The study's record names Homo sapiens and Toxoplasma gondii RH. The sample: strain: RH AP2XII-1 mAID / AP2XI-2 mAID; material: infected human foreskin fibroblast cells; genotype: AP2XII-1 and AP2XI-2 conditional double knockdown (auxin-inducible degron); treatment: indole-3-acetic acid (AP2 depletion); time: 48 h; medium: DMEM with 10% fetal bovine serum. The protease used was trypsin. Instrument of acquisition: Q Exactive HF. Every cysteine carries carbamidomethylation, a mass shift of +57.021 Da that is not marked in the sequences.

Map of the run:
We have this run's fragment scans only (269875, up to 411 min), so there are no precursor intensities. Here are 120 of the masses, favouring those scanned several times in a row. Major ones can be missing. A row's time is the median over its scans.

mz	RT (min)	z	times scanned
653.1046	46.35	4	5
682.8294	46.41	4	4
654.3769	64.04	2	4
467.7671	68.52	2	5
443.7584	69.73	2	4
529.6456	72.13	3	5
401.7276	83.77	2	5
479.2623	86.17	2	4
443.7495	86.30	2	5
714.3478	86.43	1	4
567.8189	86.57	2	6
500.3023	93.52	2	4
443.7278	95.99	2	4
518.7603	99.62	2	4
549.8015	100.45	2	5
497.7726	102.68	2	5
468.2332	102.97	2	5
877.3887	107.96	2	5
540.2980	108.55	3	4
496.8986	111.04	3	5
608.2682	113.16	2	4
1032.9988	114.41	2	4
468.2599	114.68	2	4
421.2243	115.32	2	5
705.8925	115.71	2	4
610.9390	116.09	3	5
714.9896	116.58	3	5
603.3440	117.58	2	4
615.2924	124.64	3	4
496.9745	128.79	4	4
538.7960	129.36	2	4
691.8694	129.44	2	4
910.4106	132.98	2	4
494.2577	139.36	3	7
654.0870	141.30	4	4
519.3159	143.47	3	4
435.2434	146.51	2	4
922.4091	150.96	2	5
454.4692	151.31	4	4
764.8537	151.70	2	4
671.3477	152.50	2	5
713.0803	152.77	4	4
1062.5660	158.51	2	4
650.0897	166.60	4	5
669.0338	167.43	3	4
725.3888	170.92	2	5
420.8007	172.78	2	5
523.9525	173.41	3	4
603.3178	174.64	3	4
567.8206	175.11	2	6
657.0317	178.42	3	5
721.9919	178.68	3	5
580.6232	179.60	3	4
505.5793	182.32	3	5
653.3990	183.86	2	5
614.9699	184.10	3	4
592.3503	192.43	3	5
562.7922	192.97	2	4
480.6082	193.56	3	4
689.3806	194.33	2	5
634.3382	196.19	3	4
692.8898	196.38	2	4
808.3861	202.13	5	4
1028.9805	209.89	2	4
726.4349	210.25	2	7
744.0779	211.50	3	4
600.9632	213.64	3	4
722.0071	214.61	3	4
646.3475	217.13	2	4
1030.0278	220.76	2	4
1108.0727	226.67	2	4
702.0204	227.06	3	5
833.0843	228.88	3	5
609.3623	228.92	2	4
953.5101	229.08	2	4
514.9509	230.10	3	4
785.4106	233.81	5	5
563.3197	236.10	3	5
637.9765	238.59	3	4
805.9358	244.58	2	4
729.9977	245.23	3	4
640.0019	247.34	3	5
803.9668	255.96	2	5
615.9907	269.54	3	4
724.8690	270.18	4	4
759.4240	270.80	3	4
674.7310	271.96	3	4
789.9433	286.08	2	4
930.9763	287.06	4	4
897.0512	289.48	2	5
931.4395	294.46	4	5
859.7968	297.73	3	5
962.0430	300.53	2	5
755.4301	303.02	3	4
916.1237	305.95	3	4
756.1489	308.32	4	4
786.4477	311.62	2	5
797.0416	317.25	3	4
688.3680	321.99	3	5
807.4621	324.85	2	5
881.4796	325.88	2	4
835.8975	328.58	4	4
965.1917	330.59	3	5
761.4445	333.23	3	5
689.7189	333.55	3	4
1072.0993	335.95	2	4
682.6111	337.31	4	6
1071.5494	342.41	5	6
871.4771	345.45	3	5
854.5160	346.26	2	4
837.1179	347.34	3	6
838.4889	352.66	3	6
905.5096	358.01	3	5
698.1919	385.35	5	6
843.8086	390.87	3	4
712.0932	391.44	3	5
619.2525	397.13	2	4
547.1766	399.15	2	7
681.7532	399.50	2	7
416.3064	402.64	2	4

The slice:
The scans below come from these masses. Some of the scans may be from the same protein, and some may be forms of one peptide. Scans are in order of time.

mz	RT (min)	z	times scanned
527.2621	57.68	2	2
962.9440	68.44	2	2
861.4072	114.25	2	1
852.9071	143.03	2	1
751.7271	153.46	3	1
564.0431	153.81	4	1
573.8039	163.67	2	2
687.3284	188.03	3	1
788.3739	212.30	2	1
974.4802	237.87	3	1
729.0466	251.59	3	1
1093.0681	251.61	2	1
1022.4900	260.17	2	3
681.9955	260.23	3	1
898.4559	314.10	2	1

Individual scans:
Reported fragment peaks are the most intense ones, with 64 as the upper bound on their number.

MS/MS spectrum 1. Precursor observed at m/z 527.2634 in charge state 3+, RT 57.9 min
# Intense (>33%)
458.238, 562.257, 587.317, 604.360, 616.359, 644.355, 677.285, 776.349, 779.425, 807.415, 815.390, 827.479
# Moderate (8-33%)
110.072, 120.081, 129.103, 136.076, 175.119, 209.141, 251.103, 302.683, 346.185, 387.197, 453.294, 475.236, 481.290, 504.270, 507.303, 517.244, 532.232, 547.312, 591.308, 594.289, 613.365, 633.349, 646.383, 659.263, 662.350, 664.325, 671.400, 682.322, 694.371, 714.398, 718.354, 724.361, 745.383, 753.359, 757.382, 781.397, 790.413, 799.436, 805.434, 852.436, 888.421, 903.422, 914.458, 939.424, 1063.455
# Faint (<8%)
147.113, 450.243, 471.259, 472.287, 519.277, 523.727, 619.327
Ranking: none found
A peptide near this m/z would explain some peaks: RGPGLYYVDSEGNR, 3+, precursor 528.26. Ions: y1 (175.119) | y3 (346.185) | b5 (481.290) | y5 (562.257) | b6 (644.355) | y6 (677.285) | y7 (776.349) | b7 (807.415)

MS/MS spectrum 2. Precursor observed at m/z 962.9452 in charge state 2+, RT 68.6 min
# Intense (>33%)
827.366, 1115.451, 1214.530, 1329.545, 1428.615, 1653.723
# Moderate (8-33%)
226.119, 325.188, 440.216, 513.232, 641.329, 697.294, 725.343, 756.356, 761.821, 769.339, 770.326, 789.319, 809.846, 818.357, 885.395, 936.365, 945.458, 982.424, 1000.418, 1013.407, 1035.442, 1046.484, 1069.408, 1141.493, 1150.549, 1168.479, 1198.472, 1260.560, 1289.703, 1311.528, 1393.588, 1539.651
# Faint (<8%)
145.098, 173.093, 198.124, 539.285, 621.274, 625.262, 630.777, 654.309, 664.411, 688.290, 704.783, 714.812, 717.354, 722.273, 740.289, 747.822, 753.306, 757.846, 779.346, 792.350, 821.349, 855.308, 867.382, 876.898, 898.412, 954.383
Ranking: {"TAVPQVDVDDEDKHDEL": "almost certain"}
Protein: Calcium-binding protein TgpCaBP (TGRH88_074190, A0A7J6K452, Toxoplasma gondii)
Peak assignments: y4 (513.232) | y5 (641.329) | y6 (756.356) | y7 (885.395) | y8 (1000.418) | y9 (1115.451) | y10 (1214.530) | y11 (1329.545) | y12 (1428.615) | y12^2 (714.812) | y14 (1653.723) | y14^2 (827.366) | y15^2 (876.898) | b2 (173.093) | y7-H2O (867.382) | y8-H2O (982.424) | y11-H2O (1311.528) | y13-NH3 (1539.651) | y13-NH3^2 (770.326) | y14-H2O^2 (818.357) | a2 (145.098) | internal-PQ-CO (198.124) | internal-PQ (226.119) | internal-VPQ (325.188) | internal-PQVD (440.216) | internal-PQVDV (539.285) | internal-PQVDVD (654.309)

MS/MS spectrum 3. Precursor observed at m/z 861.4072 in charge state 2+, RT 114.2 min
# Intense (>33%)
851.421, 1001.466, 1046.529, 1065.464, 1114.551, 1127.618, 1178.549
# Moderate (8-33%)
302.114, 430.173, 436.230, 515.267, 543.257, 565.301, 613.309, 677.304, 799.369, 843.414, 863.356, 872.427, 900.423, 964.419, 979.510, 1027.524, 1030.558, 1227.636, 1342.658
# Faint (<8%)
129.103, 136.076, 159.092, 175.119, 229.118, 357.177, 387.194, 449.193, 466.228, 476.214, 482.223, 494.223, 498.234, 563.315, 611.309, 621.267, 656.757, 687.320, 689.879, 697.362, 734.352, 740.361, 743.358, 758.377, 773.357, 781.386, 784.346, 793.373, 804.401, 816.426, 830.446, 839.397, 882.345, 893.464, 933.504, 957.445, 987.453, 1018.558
Ranking: {"GAWDIITTGEPNM[Oxidation]GSR isolated at M+1": "highly likely"}
Protein: subtilisin (SUB1, Q95UQ2, Toxoplasma gondii)
Peak assignments: y1 (175.119) | y6 (677.304) | y9 (964.419) | y10 (1065.464) | y11 (1178.549) | b4 (430.173) | b5 (543.257) | y6-CH4SO (613.309) | y8-CH4SO (799.369) | y9-CH4SO (900.423) | y10-CH4SO (1001.466) | y11-CH4SO (1114.551) | y12-CH4SO (1227.636) | y13-CH4SO (1342.658) | imm(W) (159.092)

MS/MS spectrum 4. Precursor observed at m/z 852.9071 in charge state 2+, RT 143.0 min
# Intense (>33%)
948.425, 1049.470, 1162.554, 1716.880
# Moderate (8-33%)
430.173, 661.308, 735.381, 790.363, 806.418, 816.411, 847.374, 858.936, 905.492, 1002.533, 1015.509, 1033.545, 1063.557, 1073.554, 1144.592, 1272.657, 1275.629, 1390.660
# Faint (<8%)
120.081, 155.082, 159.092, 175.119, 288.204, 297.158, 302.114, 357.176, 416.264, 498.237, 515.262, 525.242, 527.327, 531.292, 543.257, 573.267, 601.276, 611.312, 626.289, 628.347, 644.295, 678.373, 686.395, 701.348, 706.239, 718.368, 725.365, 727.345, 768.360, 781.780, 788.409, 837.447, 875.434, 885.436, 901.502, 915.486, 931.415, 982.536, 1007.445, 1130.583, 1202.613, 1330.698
Ranking: {"GAWDIITTGEPNMGSR": "almost certain"}
Protein: subtilisin (SUB1, Q95UQ2, Toxoplasma gondii)
Peak assignments: y1 (175.119) | y6 (661.308) | y8 (847.374) | y9 (948.425) | y10 (1049.470) | y10^2 (525.242) | y11 (1162.554) | y12 (1275.629) | y13 (1390.660) | b4 (430.173) | b5 (543.257) | y11-NH3^2 (573.267) | a5 (515.262) | internal-WD (302.114) | imm(W) (159.092)
Another precursor seems to contribute: GPVSSPAGALPEAFQAATSQGTRPQK, 3+, precursor 851.77. Ions: b2 (155.082) | y6 (686.395) | b10 (837.447) | y9 (1002.533) | y16 (1716.880)

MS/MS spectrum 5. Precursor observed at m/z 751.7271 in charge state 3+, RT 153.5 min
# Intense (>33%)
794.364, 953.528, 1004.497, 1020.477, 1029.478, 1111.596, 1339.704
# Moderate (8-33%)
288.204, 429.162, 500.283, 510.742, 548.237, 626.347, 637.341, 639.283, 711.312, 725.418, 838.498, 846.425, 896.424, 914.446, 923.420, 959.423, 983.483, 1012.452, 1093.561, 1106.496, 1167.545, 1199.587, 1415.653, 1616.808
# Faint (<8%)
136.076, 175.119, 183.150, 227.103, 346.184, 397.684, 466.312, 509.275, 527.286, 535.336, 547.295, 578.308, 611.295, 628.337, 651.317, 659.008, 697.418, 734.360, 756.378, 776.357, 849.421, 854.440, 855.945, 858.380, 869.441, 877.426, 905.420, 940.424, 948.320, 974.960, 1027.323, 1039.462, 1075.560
Ranking: {"RPLVCVLDTGIDYNHPDLR": "highly likely"}
Protein: subtilisin (SUB1, Q95UQ2, Toxoplasma gondii)
Peak assignments: y1 (175.119) | y2 (288.204) | y4 (500.283) | y5 (637.341) | y7 (914.446) | y8 (1029.478) | y10 (1199.587) | y12 (1415.653) | b4 (466.312) | b5 (626.347) | b6 (725.418) | b7 (838.498) | b8 (953.528) | b10 (1111.596) | b12 (1339.704) | b14 (1616.808) | b15^2 (877.426) | b17^2 (983.483) | y6-NH3 (734.360) | y7-H2O (896.424) | y8-NH3 (1012.452) | b10-H2O^2 (547.295) | b17-NH3^2 (974.960) | a6 (697.418) | imm(Y) (136.076)

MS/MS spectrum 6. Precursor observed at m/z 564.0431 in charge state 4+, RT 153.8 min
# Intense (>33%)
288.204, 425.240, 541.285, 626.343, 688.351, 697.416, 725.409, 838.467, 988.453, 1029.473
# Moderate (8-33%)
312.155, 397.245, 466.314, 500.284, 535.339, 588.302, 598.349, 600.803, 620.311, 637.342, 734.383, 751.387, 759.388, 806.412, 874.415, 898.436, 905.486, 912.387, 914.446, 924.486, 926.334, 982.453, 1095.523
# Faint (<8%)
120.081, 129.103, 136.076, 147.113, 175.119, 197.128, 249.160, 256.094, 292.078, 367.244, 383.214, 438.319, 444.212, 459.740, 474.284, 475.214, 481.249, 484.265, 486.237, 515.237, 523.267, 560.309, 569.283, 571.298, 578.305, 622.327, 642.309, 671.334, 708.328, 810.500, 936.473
Same neutral mass as scan 5, in a different charge state and at about the same time. Recurring here: that scan's b5, b6, y1, y2, y4, y5, y7 and y8.
Ranking: {"RPLVCVLDTGIDYNHPDLR": "almost certain"}
Protein: subtilisin (SUB1, Q95UQ2, Toxoplasma gondii)
Peak assignments: y1 (175.119) | y2 (288.204) | y4 (500.284) | y5 (637.342) | y6 (751.387) | y7 (914.446) | y8 (1029.473) | y8^2 (515.237) | y12^2 (708.328) | b3 (367.244) | b4 (466.314) | b5 (626.343) | b6 (725.409) | y5-NH3 (620.311) | y11-NH3^2 (642.309) | a4 (438.319) | a5 (598.349) | a6 (697.416) | imm(Y) (136.076)

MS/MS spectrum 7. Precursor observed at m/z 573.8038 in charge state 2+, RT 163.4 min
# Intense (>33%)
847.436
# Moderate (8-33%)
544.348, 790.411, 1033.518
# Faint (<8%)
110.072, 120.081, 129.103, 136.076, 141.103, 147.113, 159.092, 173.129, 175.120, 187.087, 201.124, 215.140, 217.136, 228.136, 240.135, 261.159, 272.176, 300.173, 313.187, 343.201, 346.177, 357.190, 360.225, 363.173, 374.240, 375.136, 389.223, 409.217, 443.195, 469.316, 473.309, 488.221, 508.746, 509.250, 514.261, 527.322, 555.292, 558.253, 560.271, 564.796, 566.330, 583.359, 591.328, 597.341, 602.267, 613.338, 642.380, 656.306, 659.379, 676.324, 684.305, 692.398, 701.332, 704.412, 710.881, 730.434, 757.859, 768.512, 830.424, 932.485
Ranking: {"LWGMDALNVK": "almost certain"}
Protein: subtilisin (SUB1, Q95UQ2, Toxoplasma gondii)
Peak assignments: y1 (147.113) | y3 (360.225) | y4 (473.309) | y5 (544.348) | y6 (659.379) | y7 (790.411) | y8 (847.436) | y9 (1033.518) | b2 (300.173) | b3 (357.190) | y1-H2O (129.103) | y3-NH3 (343.201) | y5-NH3 (527.322) | y9-NH3^2 (508.746) | a2 (272.176) | precursor-H2O^2 (564.796) | internal-LN (228.136) | internal-GMDA (375.136) | imm(W) (159.092) | y9-NH3^2 13C (509.250)

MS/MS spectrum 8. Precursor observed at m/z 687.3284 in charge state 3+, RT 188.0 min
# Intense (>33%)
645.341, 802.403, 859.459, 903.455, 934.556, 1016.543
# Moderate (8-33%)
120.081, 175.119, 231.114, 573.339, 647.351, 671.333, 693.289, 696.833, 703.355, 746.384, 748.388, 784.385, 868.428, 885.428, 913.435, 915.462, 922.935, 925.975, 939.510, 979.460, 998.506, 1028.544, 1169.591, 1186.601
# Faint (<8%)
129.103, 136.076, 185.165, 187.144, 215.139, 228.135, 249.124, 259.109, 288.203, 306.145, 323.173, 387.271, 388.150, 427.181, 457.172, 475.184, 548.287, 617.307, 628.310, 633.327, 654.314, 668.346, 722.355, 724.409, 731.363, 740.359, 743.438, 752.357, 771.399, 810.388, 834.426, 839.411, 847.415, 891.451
Ranking: {"EFESFAVSM[Oxidation]LTDNGEVLR": "highly likely"}
Protein: Calcium-binding protein TgpCaBP (TGRH88_074190, A0A7J6K452, Toxoplasma gondii)
Peak assignments: y1 (175.119) | y2 (288.203) | y3 (387.271) | y5 (573.339) | y7 (802.403) | y8 (903.455) | y9 (1016.543) | y14^2 (784.385) | y8-H2O (885.428) | y11-CH4SO (1186.601) | b2-H2O (259.109) | b3-H2O (388.150) | b4-H2O (475.184) | b6-H2O (693.289) | a2 (249.124) | internal-SFA (306.145) | imm(F) (120.081)

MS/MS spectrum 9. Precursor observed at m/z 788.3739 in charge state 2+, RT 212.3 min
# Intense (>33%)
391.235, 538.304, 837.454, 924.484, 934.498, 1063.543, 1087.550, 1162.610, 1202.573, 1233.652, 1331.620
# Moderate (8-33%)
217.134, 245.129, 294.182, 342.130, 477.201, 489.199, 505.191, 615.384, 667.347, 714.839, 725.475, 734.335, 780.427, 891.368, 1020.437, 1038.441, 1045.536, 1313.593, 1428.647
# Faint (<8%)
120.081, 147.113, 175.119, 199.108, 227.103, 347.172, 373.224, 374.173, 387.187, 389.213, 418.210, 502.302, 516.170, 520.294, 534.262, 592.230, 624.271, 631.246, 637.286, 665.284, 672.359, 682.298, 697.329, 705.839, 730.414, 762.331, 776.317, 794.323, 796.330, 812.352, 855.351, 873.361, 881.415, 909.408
Ranking: {"FPEDYSGIEFPFK": "almost certain"}
Protein: Calcium-binding protein TgpCaBP (TGRH88_074190, A0A7J6K452, Toxoplasma gondii)
Peak assignments: y1 (147.113) | y2 (294.182) | y3 (391.235) | y4 (538.304) | y5 (667.347) | y6 (780.427) | y7 (837.454) | y8 (924.484) | y9 (1087.550) | y10 (1202.573) | y11 (1331.620) | y12^2 (714.839) | b2 (245.129) | b3 (374.173) | b4 (489.199) | b8 (909.408) | b9 (1038.441) | y3-H2O (373.224) | y4-H2O (520.294) | y12-H2O^2 (705.839) | b9-H2O (1020.437) | a2 (217.134) | internal-PE-CO (199.108) | internal-PE (227.103) | internal-PED (342.130) | internal-SGIE (387.187) | internal-PEDY (505.191) | internal-PEDYS (592.230) | imm(F) (120.081)

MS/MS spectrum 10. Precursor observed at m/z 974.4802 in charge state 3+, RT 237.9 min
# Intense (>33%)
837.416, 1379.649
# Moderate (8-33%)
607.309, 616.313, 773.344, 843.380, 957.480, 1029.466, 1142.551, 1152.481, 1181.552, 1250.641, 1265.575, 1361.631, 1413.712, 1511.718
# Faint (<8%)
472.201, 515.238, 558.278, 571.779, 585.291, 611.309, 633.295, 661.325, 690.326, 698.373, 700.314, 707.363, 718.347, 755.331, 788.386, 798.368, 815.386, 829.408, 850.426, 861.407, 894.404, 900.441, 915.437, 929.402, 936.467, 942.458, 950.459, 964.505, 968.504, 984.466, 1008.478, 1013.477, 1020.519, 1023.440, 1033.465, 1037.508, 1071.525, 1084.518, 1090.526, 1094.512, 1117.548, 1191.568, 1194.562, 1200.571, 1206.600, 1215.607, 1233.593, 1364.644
Ranking: {"VQVACPGMWILSTVPTSGSSQQPYAEK": "highly likely"}
Protein: subtilisin (SUB1, Q95UQ2, Toxoplasma gondii)
Peak assignments: y5 (607.309) | y8 (950.459) | y10 (1094.512) | y11 (1181.552) | y13 (1379.649) | y13^2 (690.326) | b8 (843.380) | b9 (1029.466) | b10 (1142.551) | y6-NH3 (718.347) | y12-NH3 (1265.575) | y13-H2O (1361.631) | a8 (815.386) | internal-PGMW (472.201) | internal-PGMWIL (698.373)
Another precursor seems to contribute: SISQYLHAGPPVYFVLEEGHDYTSSK, 3+, precursor 975.48. Ions: y5 (585.291) | y6 (700.314) | b9 (957.480) | y9 (1023.440) | y10 (1152.481) | b13 (1413.712)

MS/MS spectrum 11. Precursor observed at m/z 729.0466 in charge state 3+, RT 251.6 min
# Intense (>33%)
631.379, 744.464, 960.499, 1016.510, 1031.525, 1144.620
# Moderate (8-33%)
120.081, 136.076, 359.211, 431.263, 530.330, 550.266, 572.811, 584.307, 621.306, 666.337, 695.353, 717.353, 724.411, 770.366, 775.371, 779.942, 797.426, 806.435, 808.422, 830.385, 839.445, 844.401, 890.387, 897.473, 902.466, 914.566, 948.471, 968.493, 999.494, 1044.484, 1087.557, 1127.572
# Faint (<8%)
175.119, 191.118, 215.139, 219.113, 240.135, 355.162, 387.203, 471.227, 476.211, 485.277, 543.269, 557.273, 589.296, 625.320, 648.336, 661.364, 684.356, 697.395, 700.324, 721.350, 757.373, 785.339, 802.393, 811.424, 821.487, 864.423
Ranking: {"AFYPAAFSTEADGLITVANVK": "highly likely"}
Protein: subtilisin (SUB1, Q95UQ2, Toxoplasma gondii)
Peak assignments: y4 (431.263) | y5 (530.330) | y6 (631.379) | y7 (744.464) | y9 (914.566) | b2 (219.113) | b5 (550.266) | b6 (621.306) | a2 (191.118) | internal-PAA (240.135) | internal-PAAF (387.203) | imm(F) (120.081) | imm(Y) (136.076)

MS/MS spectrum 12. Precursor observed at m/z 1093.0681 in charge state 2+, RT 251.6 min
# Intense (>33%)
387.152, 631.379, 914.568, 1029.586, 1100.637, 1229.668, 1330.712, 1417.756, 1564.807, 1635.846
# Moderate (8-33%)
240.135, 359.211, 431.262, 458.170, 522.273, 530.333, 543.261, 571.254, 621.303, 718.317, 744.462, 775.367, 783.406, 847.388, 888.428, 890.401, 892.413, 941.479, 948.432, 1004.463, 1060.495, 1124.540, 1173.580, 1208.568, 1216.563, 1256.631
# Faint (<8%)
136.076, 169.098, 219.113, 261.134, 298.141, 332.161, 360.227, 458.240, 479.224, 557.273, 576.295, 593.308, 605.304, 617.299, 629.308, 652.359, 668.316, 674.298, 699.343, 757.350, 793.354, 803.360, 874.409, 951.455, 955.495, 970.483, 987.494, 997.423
Same neutral mass as scan 11, in a different charge state and at about the same time. Recurring here: scan 11's b2, b6, y4, y5, y6, y7 and y9.
Ranking: {"AFYPAAFSTEADGLITVANVK": "almost certain"}
Protein: subtilisin (SUB1, Q95UQ2, Toxoplasma gondii)
Peak assignments: y3 (360.227) | y4 (431.262) | y5 (530.333) | y6 (631.379) | y7 (744.462) | y9 (914.568) | y10 (1029.586) | y11 (1100.637) | y12 (1229.668) | y13 (1330.712) | y14 (1417.756) | y15 (1564.807) | y16 (1635.846) | b2 (219.113) | b4 (479.224) | b6 (621.303) | a6 (593.308) | internal-PA (169.098) | internal-PAA (240.135) | internal-YPA (332.161) | imm(Y) (136.076)

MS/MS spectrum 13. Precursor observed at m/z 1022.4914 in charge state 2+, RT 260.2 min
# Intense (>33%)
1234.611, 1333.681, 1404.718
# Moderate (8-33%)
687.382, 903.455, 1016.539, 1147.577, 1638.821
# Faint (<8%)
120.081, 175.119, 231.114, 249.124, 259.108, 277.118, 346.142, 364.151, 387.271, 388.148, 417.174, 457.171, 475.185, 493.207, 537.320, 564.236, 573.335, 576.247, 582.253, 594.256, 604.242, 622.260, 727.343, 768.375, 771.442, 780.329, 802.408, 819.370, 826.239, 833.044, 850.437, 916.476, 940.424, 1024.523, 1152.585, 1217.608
Against scan 8, this peptide measures about 16.00 Da lighter. Shared peaks include that scan's y1, y3, y5, y7, y8 and y9.
Ranking: {"EFESFAVSMLTDNGEVLR": "almost certain"}
Protein: Calcium-binding protein TgpCaBP (TGRH88_074190, A0A7J6K452, Toxoplasma gondii)
Peak assignments: y1 (175.119) | y3 (387.271) | y5 (573.335) | y6 (687.382) | y7 (802.408) | y8 (903.455) | y9 (1016.539) | y10 (1147.577) | y11 (1234.611) | y12 (1333.681) | y13 (1404.718) | y15 (1638.821) | b2 (277.118) | b2-H2O (259.108) | b3-H2O (388.148) | b4-H2O (475.185) | a2 (249.124) | internal-FES-H2O (346.142) | internal-FES (364.151) | imm(F) (120.081)

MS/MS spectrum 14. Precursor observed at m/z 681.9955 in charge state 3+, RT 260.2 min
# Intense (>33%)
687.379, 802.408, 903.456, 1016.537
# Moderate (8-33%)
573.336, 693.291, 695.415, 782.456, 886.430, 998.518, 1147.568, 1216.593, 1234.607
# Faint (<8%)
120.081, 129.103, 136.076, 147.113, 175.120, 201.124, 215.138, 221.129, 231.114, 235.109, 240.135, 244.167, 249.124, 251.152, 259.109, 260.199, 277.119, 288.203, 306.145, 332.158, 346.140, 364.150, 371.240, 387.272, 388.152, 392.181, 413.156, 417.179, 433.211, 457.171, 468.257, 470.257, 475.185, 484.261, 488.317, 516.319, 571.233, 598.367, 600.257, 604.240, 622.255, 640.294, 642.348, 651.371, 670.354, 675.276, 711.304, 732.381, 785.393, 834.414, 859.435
Same neutral mass as scan 13, in a different charge state and at about the same time. The peaks in common include scan 13's y3, y5, y6, y7, y8, y9, y10 and y11.
Ranking: {"EFESFAVSMLTDNGEVLR": "almost certain"}
Protein: Calcium-binding protein TgpCaBP (TGRH88_074190, A0A7J6K452, Toxoplasma gondii)
Peak assignments: y1 (175.120) | y2 (288.203) | y3 (387.272) | y4 (516.319) | y5 (573.336) | y6 (687.379) | y7 (802.408) | y8 (903.456) | y9 (1016.537) | y10 (1147.568) | y11 (1234.607) | b2 (277.119) | b6 (711.304) | y6-NH3 (670.354) | y8-NH3 (886.430) | y9-H2O (998.518) | y11-H2O (1216.593) | b2-H2O (259.109) | b3-H2O (388.152) | b4-H2O (475.185) | b5-H2O (622.255) | b6-H2O (693.291) | a2 (249.124) | internal-LT (215.138) | internal-SF (235.109) | internal-SFA (306.145) | internal-FES-H2O (346.140) | internal-FES (364.150) | internal-SMLT (433.211) | imm(F) (120.081)

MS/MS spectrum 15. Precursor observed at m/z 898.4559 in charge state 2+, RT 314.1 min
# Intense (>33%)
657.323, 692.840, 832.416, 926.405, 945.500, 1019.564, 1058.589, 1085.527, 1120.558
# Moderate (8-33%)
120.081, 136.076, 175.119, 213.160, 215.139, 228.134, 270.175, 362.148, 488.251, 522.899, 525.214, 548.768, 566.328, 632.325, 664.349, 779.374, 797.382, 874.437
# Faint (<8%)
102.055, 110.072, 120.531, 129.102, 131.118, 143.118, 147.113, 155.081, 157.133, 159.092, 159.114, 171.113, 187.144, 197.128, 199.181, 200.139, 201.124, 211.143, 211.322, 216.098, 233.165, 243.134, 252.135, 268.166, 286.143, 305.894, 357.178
Ranking: {"LGDVQYRLDEDGFLR": "about even", "TERTTRSSTVSGTEQR": "less likely"}
More than one sequence is compatible with the scan.
Protein: Teneurin-3 (TENM3, Q9P273, Homo sapiens), if the peptide is right
Peak assignments for the first candidate: y1 (175.119) | y9 (1120.558) | b2 (171.113) | b3 (286.143) | b7 (832.416) | b8 (945.500) | a2 (143.118) | imm(E) (102.055) | imm(F) (120.081) | imm(Y) (136.076)

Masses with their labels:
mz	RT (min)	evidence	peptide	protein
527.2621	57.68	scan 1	not assigned	-
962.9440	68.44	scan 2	TAVPQVDVDDEDKHDEL	TGRH88_074190
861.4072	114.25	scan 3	GAWDIITTGEPNM[Oxidation]GSR isolated at M+1	SUB1
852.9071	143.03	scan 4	GAWDIITTGEPNMGSR	SUB1
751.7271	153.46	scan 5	RPLVCVLDTGIDYNHPDLR	SUB1
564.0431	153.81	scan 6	RPLVCVLDTGIDYNHPDLR	SUB1
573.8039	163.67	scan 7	LWGMDALNVK	SUB1
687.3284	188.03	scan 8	EFESFAVSM[Oxidation]LTDNGEVLR	TGRH88_074190
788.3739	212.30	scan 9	FPEDYSGIEFPFK	TGRH88_074190
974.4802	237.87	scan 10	VQVACPGMWILSTVPTSGSSQQPYAEK	SUB1
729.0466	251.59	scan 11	AFYPAAFSTEADGLITVANVK	SUB1
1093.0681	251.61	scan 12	AFYPAAFSTEADGLITVANVK	SUB1
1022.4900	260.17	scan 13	EFESFAVSMLTDNGEVLR	TGRH88_074190
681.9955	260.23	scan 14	EFESFAVSMLTDNGEVLR	TGRH88_074190
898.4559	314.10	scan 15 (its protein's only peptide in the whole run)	LGDVQYRLDEDGFLR (only a guess)	TENM3, if the peptide is right (rests on one peptide)

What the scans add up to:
- Scans 2, 8, 9, 13 and 14: 3 peptides of Calcium-binding protein TgpCaBP (TGRH88_074190, A0A7J6K452, Toxoplasma gondii). These scans cover residues 288-335 of its 335 residues.
- Scans 3, 4, 5, 6, 7, 10, 11 and 12: 5 peptides of subtilisin (SUB1, Q95UQ2, Toxoplasma gondii). These scans cover residues 226-270, 416-436 and 460-486 of its 795 residues.